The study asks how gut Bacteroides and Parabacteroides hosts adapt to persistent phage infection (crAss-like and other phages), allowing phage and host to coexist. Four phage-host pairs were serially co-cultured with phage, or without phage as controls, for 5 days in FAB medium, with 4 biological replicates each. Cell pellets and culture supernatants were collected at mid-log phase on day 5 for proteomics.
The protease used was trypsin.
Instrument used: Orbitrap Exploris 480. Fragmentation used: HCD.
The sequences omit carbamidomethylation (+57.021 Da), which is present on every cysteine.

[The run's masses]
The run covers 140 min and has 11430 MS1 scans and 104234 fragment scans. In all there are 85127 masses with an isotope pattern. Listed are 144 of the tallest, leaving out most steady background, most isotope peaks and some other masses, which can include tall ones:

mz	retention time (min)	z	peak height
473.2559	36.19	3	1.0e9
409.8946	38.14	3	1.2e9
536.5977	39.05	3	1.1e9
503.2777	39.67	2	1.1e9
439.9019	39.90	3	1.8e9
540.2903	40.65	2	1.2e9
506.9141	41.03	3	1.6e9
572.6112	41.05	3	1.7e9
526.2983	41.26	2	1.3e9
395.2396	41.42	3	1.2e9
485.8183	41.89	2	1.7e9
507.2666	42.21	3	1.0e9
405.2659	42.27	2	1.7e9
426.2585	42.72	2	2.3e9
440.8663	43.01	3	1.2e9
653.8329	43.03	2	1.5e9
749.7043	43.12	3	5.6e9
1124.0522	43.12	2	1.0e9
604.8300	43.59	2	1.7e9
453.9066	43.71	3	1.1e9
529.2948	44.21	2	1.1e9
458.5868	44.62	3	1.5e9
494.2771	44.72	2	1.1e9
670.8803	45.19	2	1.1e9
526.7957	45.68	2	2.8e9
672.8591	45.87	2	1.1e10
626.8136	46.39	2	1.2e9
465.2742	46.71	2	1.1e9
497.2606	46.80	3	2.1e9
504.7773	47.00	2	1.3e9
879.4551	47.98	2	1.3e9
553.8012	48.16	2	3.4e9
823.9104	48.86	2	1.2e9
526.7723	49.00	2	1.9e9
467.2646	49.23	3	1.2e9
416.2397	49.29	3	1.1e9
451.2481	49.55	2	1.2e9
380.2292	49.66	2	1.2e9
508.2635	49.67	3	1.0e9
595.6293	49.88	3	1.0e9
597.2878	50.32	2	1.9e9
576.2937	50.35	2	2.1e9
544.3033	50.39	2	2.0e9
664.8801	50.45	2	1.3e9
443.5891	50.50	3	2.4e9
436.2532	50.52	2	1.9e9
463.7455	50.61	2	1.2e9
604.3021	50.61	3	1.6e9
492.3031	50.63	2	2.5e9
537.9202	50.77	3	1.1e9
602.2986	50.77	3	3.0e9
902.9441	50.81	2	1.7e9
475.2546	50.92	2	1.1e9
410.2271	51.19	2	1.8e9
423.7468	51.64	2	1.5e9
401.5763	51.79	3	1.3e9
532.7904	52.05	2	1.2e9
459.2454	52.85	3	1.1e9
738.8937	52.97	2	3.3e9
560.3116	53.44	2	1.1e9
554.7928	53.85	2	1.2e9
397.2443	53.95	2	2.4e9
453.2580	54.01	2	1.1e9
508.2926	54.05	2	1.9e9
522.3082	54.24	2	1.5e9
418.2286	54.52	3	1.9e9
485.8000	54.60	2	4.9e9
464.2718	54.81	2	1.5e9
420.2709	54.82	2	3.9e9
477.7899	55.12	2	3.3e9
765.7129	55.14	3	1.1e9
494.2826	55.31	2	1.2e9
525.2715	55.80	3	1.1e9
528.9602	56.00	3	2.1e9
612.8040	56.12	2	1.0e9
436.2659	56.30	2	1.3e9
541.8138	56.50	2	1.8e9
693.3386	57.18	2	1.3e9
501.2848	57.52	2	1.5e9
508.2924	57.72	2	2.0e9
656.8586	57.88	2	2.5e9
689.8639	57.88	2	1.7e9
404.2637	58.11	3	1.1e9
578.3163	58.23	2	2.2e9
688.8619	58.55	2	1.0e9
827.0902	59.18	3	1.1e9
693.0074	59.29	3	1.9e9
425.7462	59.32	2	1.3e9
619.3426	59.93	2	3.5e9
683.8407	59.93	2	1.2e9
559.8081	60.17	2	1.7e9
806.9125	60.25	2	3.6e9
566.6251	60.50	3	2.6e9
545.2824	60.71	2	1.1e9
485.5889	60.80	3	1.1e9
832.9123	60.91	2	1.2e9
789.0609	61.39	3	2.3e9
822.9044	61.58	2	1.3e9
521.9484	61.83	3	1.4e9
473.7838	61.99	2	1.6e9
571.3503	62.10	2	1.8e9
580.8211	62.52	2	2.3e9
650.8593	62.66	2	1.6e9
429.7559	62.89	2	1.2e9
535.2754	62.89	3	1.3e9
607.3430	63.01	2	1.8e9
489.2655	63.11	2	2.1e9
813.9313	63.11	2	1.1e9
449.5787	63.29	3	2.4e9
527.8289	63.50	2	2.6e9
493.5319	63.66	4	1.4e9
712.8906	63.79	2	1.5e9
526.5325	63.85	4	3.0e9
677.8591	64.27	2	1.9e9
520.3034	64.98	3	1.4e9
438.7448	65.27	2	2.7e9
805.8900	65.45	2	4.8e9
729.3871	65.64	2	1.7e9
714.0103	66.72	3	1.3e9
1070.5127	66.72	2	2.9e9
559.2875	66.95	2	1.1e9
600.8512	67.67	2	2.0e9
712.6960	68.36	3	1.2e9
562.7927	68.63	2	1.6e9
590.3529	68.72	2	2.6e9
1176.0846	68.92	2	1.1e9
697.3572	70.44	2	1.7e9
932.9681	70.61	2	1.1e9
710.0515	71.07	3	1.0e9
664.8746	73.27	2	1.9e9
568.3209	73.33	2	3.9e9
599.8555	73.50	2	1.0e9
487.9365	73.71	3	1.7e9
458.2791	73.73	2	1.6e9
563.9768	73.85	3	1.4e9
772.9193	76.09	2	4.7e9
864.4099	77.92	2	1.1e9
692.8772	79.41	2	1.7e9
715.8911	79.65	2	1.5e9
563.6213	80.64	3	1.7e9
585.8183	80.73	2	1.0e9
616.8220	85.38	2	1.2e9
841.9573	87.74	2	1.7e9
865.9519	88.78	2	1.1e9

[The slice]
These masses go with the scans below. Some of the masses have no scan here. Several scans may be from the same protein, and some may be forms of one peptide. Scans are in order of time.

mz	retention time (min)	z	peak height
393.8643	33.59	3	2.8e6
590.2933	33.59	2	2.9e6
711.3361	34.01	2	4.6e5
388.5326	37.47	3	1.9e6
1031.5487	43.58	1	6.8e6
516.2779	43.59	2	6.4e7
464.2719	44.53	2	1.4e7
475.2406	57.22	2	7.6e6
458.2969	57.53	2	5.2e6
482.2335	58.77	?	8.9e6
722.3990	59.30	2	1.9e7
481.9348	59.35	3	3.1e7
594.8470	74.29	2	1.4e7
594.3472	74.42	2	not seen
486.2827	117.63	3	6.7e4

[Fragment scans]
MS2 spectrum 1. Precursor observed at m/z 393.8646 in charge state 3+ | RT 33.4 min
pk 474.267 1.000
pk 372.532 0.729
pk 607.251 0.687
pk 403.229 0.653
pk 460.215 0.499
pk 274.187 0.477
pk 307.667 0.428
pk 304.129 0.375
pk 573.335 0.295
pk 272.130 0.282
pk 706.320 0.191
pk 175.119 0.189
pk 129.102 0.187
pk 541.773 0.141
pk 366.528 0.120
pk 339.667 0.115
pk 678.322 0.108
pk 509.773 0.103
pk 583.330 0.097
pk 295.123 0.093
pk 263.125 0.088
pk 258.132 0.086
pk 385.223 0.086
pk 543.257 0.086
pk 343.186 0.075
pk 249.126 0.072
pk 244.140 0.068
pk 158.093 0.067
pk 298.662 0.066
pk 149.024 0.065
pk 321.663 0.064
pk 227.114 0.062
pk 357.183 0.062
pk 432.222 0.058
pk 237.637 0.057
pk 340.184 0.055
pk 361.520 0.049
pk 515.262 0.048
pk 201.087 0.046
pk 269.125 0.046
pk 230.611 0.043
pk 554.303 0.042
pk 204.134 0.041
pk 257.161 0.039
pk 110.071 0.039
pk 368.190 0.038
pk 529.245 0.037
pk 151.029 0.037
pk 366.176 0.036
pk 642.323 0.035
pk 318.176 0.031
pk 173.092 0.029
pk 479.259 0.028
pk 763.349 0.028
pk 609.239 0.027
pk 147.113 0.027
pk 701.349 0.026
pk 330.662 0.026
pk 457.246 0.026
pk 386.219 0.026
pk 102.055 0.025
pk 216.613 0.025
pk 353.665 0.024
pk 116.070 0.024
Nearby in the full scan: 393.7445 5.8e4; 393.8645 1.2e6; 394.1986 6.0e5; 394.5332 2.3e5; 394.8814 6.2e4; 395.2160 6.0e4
Annotation:
102.055 imm E
158.093 y1-NH3
173.092 internal-AE-CO
175.119 y1
201.087 internal-AE
227.114 b2-NH3
230.611 b4 2+
237.637 y4 2+
244.140 b2
257.161 y2-NH3
274.187 y2
295.123 b5-H2O 2+
304.129 b5 2+
353.665 b6 2+
372.532 prec-CH4SO 3+
385.223 y3-H2O
403.229 y3
432.222 a4
457.246 y4-NH3
460.215 b4
474.267 y4
573.335 y5
607.251 b5
642.323 b6-CH4SO
678.322 a6
706.320 b6
Proposed peptides:
* SRSEM(+15.99)VAEVR (almost certain, 99%)
From: AcrB/AcrD/AcrF family protein (DWX27_21250, A0AAQ0LJA6, Bacteroides intestinalis)

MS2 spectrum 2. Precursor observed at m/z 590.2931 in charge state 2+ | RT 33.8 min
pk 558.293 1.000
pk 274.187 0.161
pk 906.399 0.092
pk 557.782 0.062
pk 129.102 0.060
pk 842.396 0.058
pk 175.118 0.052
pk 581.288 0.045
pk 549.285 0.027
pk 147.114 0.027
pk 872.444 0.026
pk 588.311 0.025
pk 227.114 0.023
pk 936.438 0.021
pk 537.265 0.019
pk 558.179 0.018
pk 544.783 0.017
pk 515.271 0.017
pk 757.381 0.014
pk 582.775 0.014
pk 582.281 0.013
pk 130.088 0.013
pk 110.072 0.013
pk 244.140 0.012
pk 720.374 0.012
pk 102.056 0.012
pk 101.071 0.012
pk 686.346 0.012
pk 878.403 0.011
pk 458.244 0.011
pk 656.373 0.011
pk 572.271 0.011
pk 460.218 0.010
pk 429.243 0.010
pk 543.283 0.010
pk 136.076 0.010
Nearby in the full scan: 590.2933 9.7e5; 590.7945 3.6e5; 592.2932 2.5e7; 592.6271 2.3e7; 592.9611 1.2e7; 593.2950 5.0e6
Same neutral mass as scan 1, at another charge and at about the same time. The peaks in common include that scan's b2, b4, y1 and y2.
Annotation:
102.056 imm E
175.118 y1
227.114 b2-NH3
244.140 b2
274.187 y2
460.218 b4
558.293 prec-CH4SO 2+
581.288 prec-H2O 2+
656.373 y6-CH4SO
720.374 y6
842.396 b8-CH4SO
872.444 y8-CH4SO
878.403 a8
906.399 b8
936.438 y8
Proposed peptides:
* SRSEM(+15.99)VAEVR (highly likely, 90%)
From: AcrB/AcrD/AcrF family protein (DWX27_21250, A0AAQ0LJA6, Bacteroides intestinalis)

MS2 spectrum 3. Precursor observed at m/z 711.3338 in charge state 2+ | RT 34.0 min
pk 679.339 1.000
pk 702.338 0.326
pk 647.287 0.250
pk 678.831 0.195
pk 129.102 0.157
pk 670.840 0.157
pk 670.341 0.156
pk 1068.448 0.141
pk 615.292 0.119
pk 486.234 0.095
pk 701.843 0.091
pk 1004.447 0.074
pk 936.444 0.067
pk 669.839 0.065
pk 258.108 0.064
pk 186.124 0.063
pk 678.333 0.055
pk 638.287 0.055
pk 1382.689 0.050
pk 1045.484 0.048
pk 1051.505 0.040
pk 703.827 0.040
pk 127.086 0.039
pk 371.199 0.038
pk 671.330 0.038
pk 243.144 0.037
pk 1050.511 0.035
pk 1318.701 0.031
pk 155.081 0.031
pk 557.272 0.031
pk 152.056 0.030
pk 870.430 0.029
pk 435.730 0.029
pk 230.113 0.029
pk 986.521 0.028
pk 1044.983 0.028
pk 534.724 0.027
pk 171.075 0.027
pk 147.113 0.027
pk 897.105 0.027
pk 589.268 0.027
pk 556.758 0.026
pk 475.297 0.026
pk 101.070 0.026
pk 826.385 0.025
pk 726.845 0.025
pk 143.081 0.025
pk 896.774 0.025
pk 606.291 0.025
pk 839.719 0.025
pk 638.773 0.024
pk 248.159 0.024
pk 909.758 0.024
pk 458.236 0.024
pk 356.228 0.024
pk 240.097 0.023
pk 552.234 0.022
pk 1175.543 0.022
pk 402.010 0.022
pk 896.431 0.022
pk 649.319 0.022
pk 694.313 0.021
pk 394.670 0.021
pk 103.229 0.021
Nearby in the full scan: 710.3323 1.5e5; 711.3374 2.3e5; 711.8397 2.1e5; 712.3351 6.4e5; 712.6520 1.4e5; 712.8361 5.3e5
Annotation:
129.102 y1-H2O
147.113 y1
371.199 b3
435.730 b7 2+
458.236 a4
486.234 b4
552.234 y4
638.287 b10 2+
679.339 prec-CH4SO 2+
702.338 prec-H2O 2+
870.430 b7
936.444 y7
Proposed peptides:
* VRDDLRDEM(+15.99)EK (more likely than not, 80%)
From: AcrB/AcrD/AcrF family protein (DWX27_21250, A0AAQ0LJA6, Bacteroides intestinalis), if the peptide is right

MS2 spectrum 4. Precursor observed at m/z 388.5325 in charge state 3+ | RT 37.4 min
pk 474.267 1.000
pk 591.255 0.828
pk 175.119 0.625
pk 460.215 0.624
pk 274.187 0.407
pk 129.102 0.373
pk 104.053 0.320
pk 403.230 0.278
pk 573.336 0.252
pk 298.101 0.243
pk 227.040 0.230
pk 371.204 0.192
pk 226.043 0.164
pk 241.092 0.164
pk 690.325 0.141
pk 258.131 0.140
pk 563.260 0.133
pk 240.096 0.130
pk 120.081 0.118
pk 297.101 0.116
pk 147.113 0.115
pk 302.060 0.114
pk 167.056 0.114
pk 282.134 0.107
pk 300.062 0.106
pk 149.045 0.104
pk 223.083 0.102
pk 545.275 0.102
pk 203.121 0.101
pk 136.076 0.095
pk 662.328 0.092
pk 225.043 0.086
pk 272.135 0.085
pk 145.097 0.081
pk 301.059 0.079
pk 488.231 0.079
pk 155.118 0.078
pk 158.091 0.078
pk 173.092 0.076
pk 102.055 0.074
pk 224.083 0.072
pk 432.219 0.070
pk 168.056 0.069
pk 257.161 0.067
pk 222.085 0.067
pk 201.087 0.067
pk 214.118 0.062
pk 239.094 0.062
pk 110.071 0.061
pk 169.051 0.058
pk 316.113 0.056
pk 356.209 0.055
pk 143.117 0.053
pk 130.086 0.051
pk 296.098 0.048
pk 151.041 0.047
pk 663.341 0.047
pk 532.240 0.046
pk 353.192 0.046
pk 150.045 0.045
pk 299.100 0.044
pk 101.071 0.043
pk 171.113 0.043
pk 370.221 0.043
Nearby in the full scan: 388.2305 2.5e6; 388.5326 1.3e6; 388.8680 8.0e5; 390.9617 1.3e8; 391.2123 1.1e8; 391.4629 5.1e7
Relative to scan 2, this peptide measures about 16.00 Da lighter. Shared peaks include that scan's b4, y1 and y2.
Annotation:
102.055 imm E
104.053 imm M
143.117 internal-VA-CO
158.091 y1-NH3
171.113 internal-VA
173.092 internal-AE-CO
175.119 y1
201.087 internal-AE
257.161 y2-NH3
274.187 y2
403.230 y3
432.219 a4
460.215 b4
474.267 y4
563.260 a5
573.336 y5
591.255 b5
662.328 a6
690.325 b6
Proposed peptides:
* SRSEMVAEVR (almost certain, 99%)
From: AcrB/AcrD/AcrF family protein (DWX27_21250, A0AAQ0LJA6, Bacteroides intestinalis)

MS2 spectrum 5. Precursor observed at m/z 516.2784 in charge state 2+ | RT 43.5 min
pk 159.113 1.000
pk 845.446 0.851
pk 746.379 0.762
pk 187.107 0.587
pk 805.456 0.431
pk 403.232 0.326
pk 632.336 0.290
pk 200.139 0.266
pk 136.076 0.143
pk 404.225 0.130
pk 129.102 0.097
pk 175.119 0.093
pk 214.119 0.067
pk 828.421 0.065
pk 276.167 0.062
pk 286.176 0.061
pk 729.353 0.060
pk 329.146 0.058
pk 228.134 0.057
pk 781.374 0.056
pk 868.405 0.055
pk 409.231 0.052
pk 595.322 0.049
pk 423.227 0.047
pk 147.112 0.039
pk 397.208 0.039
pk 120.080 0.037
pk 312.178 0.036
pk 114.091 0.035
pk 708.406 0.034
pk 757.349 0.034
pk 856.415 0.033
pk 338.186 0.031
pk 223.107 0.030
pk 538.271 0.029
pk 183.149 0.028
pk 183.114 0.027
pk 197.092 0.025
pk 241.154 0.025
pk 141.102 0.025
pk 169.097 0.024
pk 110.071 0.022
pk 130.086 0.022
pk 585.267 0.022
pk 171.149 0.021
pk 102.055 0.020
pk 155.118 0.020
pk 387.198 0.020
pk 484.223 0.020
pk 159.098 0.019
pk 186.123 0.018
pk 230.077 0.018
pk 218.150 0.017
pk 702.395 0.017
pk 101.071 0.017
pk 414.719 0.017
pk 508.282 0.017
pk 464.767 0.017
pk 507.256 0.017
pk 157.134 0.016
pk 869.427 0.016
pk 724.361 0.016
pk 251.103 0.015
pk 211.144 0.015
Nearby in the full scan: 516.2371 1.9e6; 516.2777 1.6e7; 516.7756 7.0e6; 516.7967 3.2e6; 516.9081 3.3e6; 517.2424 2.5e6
Annotation:
101.071 imm Q
159.113 a2
169.097 b2-H2O
175.119 y1
186.123 internal-VN-CO
187.107 b2
214.119 internal-VN
230.077 internal-ND
276.167 y2
286.176 b3
329.146 internal-VND
387.198 y3-NH3
404.225 y3
423.227 y7 2+
632.336 y5
729.353 y6-NH3
746.379 y6
828.421 y7-NH3
845.446 y7
Proposed peptides:
* SVVNDIQTR (almost certain, 99%)
From: AcrB/AcrD/AcrF family protein (DWX27_21250, A0AAQ0LJA6, Bacteroides intestinalis)

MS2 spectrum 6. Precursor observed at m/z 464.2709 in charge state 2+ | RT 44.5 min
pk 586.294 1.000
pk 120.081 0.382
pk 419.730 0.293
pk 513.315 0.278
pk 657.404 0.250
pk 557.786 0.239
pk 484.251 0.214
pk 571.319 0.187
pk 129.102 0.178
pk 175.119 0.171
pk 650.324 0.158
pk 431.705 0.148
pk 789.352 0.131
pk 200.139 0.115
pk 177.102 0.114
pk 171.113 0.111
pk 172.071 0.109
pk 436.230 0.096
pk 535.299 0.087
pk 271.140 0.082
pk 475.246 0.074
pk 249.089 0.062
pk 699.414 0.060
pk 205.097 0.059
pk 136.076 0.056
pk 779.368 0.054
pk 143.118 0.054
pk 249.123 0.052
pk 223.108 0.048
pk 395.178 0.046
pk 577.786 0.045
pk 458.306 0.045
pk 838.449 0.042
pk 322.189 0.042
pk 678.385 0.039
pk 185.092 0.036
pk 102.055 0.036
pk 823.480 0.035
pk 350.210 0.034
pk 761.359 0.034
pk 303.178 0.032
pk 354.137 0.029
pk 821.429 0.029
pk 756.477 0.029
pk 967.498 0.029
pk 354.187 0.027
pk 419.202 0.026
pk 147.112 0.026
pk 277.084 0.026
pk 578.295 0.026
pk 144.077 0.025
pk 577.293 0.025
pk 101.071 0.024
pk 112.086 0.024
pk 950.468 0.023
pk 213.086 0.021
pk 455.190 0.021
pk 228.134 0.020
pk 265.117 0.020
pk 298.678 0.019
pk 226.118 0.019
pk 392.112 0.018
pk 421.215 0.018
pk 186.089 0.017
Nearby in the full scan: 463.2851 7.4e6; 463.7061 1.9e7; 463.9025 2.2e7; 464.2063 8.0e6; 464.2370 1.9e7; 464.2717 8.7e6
Annotation:
101.071 imm Q
112.086 imm R-NH3
144.077 a2
172.071 b2
175.119 y1
271.140 b3
458.306 y4
657.404 y6
756.477 y7
Proposed peptides:
* NGVAQAVIR (highly likely, 90%)
From: Cobyric acid synthase (cobQ, A0A414KXQ8, Bacteroides intestinalis)
Probably mixed in: M(+15.99)EDVNFR (2+), giving b2 277.084, y2 322.189, b3 392.112, y3 436.230, y4 535.299, y5 650.324, y6 779.368

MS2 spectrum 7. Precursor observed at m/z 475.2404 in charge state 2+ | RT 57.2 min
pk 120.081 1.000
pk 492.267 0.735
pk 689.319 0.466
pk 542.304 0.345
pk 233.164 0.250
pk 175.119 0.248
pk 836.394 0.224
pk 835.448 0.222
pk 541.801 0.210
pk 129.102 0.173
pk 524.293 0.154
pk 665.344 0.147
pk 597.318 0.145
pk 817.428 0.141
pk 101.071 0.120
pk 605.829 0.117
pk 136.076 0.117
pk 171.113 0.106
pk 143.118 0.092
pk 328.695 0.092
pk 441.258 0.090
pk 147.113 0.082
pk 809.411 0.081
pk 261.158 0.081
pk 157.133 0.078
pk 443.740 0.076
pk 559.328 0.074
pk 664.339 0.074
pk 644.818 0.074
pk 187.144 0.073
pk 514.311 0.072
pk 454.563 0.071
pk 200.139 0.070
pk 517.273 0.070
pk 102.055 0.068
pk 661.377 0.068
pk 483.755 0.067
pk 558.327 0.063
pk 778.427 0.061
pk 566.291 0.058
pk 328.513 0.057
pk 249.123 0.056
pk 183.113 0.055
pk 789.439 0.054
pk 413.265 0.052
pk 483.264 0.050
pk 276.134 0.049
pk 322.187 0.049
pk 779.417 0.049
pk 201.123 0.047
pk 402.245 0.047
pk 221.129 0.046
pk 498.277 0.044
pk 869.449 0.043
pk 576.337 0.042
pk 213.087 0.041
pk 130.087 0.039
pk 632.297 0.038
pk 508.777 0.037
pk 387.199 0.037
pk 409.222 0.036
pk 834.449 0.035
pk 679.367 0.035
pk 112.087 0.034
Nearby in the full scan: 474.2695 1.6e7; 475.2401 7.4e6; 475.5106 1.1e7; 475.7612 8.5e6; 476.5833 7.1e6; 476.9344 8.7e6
Annotation:
112.087 imm R-NH3
120.081 imm F
175.119 y1
233.164 a2
261.158 b2
402.245 y3
517.273 y4
632.297 y5
689.319 y6
836.394 y7
Proposed peptides:
* LFGDDLNR (highly likely, 95%)
From: AcrB/AcrD/AcrF family protein (DWX27_21250, A0AAQ0LJA6, Bacteroides intestinalis)
Probably mixed in: RVGGATFQVPTEIRPDR (4+), giving y3 387.199, b5 441.258, b6 542.304, b8 817.428

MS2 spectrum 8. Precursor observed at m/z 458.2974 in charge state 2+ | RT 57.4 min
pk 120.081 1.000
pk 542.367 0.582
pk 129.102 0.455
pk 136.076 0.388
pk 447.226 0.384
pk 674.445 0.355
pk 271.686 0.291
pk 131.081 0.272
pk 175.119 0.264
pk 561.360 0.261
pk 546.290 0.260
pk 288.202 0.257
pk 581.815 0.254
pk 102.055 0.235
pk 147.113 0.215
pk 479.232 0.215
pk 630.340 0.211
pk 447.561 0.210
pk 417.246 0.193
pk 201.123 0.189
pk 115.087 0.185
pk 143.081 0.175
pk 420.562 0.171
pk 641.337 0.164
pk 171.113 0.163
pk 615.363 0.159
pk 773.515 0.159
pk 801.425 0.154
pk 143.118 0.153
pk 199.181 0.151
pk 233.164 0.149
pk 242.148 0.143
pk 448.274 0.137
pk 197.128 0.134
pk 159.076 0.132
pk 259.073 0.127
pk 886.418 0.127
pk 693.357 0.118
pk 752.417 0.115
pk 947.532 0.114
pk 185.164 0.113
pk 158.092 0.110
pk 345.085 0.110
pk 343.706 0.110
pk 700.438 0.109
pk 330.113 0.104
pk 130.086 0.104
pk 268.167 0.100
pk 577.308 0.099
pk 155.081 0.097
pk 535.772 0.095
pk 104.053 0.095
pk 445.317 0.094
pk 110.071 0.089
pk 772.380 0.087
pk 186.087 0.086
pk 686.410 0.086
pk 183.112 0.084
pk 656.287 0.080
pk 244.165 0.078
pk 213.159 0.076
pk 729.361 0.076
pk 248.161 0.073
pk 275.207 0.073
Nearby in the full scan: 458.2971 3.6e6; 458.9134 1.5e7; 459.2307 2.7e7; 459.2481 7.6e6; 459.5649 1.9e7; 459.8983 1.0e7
Annotation:
115.087 a2
129.102 y1-H2O
130.086 y1-NH3
143.081 b2
147.113 y1
242.148 b3
248.161 y2
448.274 y4
561.360 y5
674.445 y6
773.515 y7
Proposed peptides:
* AAVLLTVTK (almost certain, 99%)
From: AcrB/AcrD/AcrF family protein (DWX27_21250, A0AAQ0LJA6, Bacteroides intestinalis)
Probably mixed in: SAFLANMSHEIR (3+), giving b2 159.076, y1 175.119, y2 288.202, y3 417.246, y5 641.337, y6 772.380, y7 886.418

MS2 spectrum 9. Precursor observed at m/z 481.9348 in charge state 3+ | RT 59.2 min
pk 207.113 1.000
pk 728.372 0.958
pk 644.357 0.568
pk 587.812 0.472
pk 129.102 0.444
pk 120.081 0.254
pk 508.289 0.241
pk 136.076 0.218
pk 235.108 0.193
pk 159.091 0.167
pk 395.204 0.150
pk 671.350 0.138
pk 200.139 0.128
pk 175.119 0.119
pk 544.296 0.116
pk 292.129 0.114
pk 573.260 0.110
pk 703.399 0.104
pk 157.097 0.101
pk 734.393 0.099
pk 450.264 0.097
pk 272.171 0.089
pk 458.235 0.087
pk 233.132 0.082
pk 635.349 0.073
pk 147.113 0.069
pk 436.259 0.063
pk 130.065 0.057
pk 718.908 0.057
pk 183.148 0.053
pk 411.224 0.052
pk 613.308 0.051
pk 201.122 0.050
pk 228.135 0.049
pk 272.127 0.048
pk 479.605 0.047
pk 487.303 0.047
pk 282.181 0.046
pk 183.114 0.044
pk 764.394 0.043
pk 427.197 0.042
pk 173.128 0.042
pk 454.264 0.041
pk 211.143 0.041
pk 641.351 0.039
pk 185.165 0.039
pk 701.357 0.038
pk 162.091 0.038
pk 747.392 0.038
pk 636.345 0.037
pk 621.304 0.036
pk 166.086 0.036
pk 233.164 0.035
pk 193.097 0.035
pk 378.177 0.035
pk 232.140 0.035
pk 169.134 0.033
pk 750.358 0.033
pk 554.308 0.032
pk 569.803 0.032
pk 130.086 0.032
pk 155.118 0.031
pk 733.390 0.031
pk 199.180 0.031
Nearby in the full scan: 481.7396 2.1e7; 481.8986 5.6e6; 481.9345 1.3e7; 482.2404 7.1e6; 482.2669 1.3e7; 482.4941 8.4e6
Annotation:
129.102 a2
157.097 b2
175.119 y1
436.259 y7 2+
487.303 y4
544.296 y9 2+
587.812 y10 2+
635.349 b12 2+
644.357 y11 2+
Proposed peptides:
* GVLSTDRIDQLAR (almost certain, 99%)
From: AcrB/AcrD/AcrF family protein (DWX27_21250, A0AAQ0LJA6, Bacteroides intestinalis)
Probably mixed in: SFGYIYGR (2+), giving y2 232.140, b2 235.108, b3 292.129, y3 395.204, y4 508.289, y5 671.350, y6 728.372

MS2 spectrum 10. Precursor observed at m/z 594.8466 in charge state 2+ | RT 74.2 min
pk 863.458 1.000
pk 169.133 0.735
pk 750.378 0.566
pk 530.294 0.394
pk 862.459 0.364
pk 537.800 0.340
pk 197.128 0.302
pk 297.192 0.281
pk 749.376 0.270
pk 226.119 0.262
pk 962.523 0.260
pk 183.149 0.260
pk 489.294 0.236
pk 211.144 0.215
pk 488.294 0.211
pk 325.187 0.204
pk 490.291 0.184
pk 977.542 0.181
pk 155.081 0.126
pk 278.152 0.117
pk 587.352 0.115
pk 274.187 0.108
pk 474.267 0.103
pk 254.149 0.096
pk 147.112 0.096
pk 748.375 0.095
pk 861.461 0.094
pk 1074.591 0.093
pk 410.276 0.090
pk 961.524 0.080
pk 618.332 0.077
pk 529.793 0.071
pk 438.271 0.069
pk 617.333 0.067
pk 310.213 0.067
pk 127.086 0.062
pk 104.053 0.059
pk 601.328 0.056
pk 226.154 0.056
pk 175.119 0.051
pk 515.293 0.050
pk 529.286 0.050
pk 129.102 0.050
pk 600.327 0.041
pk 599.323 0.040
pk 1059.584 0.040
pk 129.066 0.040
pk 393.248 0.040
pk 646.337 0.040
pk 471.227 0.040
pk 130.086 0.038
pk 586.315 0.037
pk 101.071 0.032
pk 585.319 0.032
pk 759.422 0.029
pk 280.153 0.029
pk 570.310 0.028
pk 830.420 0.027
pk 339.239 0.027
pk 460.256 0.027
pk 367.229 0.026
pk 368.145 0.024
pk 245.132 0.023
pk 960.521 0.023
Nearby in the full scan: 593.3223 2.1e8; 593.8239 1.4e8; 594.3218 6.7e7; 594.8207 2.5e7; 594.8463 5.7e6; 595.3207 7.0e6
Annotation:
175.119 y1
183.149 a2
211.144 b2
274.187 y2
410.276 a4
438.271 b4
474.267 y4
529.286 y9-NH3 2+
529.793 y9-NH3 2+ M+1
537.800 y9 2+
587.352 y5
601.328 b5
960.521 y8-NH3
961.524 y8-NH3 M+1
977.542 y8
1074.591 y9
Proposed peptides:
* IPLNYIAEVR selected as M+1 (almost certain, 98%)
From: AcrB/AcrD/AcrF family protein (DWX27_21250, A0AAQ0LJA6, Bacteroides intestinalis)

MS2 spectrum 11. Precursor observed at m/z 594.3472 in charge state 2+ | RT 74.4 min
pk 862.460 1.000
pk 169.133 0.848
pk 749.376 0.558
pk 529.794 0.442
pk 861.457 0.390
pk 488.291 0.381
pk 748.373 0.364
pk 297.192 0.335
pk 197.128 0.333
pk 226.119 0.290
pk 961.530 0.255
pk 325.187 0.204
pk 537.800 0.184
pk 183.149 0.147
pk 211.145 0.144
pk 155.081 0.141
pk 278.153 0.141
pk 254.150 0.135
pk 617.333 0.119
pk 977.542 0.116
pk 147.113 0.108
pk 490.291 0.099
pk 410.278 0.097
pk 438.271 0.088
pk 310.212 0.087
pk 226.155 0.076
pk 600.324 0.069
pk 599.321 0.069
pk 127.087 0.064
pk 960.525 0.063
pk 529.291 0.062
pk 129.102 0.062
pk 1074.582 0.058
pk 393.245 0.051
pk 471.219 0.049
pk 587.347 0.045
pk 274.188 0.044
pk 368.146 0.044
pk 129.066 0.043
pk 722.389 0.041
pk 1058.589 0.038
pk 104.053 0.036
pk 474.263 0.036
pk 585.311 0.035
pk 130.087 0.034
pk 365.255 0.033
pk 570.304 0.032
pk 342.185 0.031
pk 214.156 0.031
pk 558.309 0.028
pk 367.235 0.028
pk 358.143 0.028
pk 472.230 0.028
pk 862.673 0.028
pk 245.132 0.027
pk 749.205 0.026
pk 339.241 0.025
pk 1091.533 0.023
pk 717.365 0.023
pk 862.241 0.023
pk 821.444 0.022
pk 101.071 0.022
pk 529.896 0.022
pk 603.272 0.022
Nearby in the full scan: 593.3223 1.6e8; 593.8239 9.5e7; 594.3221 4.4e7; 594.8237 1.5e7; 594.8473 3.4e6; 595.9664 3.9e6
Annotation:
183.149 a2
211.145 b2
274.188 y2
410.278 a4
438.271 b4
474.263 y4
529.291 y9-NH3 2+
537.800 y9 2+
587.347 y5
960.525 y8-NH3
977.542 y8
1074.582 y9
Proposed peptides:
* IPLNYIAEVR (about even, 60%)
From: AcrB/AcrD/AcrF family protein (DWX27_21250, A0AAQ0LJA6, Bacteroides intestinalis), if the peptide is right
Probably mixed in: AGPVLMEPIMK (2+), giving b2 129.066, y1 147.113, b3 226.119, y2 278.153, b4 325.187, y4 488.291, y5 617.333, y6 748.373, y7 861.457

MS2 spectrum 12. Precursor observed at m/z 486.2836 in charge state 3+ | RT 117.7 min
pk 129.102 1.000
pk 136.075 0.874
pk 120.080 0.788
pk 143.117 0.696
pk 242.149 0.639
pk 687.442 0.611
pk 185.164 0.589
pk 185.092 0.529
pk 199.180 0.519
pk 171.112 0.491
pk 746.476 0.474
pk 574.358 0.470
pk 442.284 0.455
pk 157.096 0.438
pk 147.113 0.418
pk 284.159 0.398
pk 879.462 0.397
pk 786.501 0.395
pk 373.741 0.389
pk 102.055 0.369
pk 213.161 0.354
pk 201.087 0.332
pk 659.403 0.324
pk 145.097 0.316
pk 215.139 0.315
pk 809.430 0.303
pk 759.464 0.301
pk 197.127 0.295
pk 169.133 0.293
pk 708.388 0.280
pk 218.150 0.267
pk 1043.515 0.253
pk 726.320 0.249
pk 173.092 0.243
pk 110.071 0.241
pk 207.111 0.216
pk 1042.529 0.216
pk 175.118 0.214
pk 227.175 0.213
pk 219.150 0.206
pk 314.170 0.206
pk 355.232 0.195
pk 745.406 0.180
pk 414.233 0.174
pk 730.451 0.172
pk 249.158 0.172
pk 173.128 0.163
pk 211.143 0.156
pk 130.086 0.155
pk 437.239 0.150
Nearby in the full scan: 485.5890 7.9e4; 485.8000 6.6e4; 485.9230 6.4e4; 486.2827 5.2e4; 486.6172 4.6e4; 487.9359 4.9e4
Annotation: nothing assigned
Proposed peptides: unassigned

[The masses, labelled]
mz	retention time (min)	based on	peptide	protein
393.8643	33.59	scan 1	SRSEM(+15.99)VAEVR	AcrB/AcrD/AcrF family protein (A0AAQ0LJA6)
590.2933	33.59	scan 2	SRSEM(+15.99)VAEVR	AcrB/AcrD/AcrF family protein (A0AAQ0LJA6)
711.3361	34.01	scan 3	VRDDLRDEM(+15.99)EK (uncertain)	AcrB/AcrD/AcrF family protein (A0AAQ0LJA6), if the peptide is right
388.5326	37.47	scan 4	SRSEMVAEVR	AcrB/AcrD/AcrF family protein (A0AAQ0LJA6)
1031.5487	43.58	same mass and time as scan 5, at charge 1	SVVNDIQTR	AcrB/AcrD/AcrF family protein (A0AAQ0LJA6)
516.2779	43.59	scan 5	SVVNDIQTR	AcrB/AcrD/AcrF family protein (A0AAQ0LJA6)
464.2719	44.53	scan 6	NGVAQAVIR	cobQ
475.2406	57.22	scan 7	LFGDDLNR	AcrB/AcrD/AcrF family protein (A0AAQ0LJA6)
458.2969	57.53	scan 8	AAVLLTVTK	AcrB/AcrD/AcrF family protein (A0AAQ0LJA6)
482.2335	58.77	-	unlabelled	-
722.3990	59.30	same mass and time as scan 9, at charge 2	GVLSTDRIDQLAR	AcrB/AcrD/AcrF family protein (A0AAQ0LJA6)
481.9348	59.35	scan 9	GVLSTDRIDQLAR	AcrB/AcrD/AcrF family protein (A0AAQ0LJA6)
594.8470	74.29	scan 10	IPLNYIAEVR selected as M+1	AcrB/AcrD/AcrF family protein (A0AAQ0LJA6)
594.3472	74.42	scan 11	IPLNYIAEVR (uncertain)	AcrB/AcrD/AcrF family protein (A0AAQ0LJA6), if the peptide is right
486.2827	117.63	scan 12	unlabelled	-

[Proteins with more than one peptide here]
- Scans 1, 2, 4, 5, 7, 8, 9 and 10: 6 peptides of AcrB/AcrD/AcrF family protein (DWX27_21250, A0AAQ0LJA6, Bacteroides intestinalis). These scans cover residues 232-244, 284-292, 639-648, 684-691, 795-804 and 834-842 of its 1034 residues. Scans 3 and 11 may belong here too.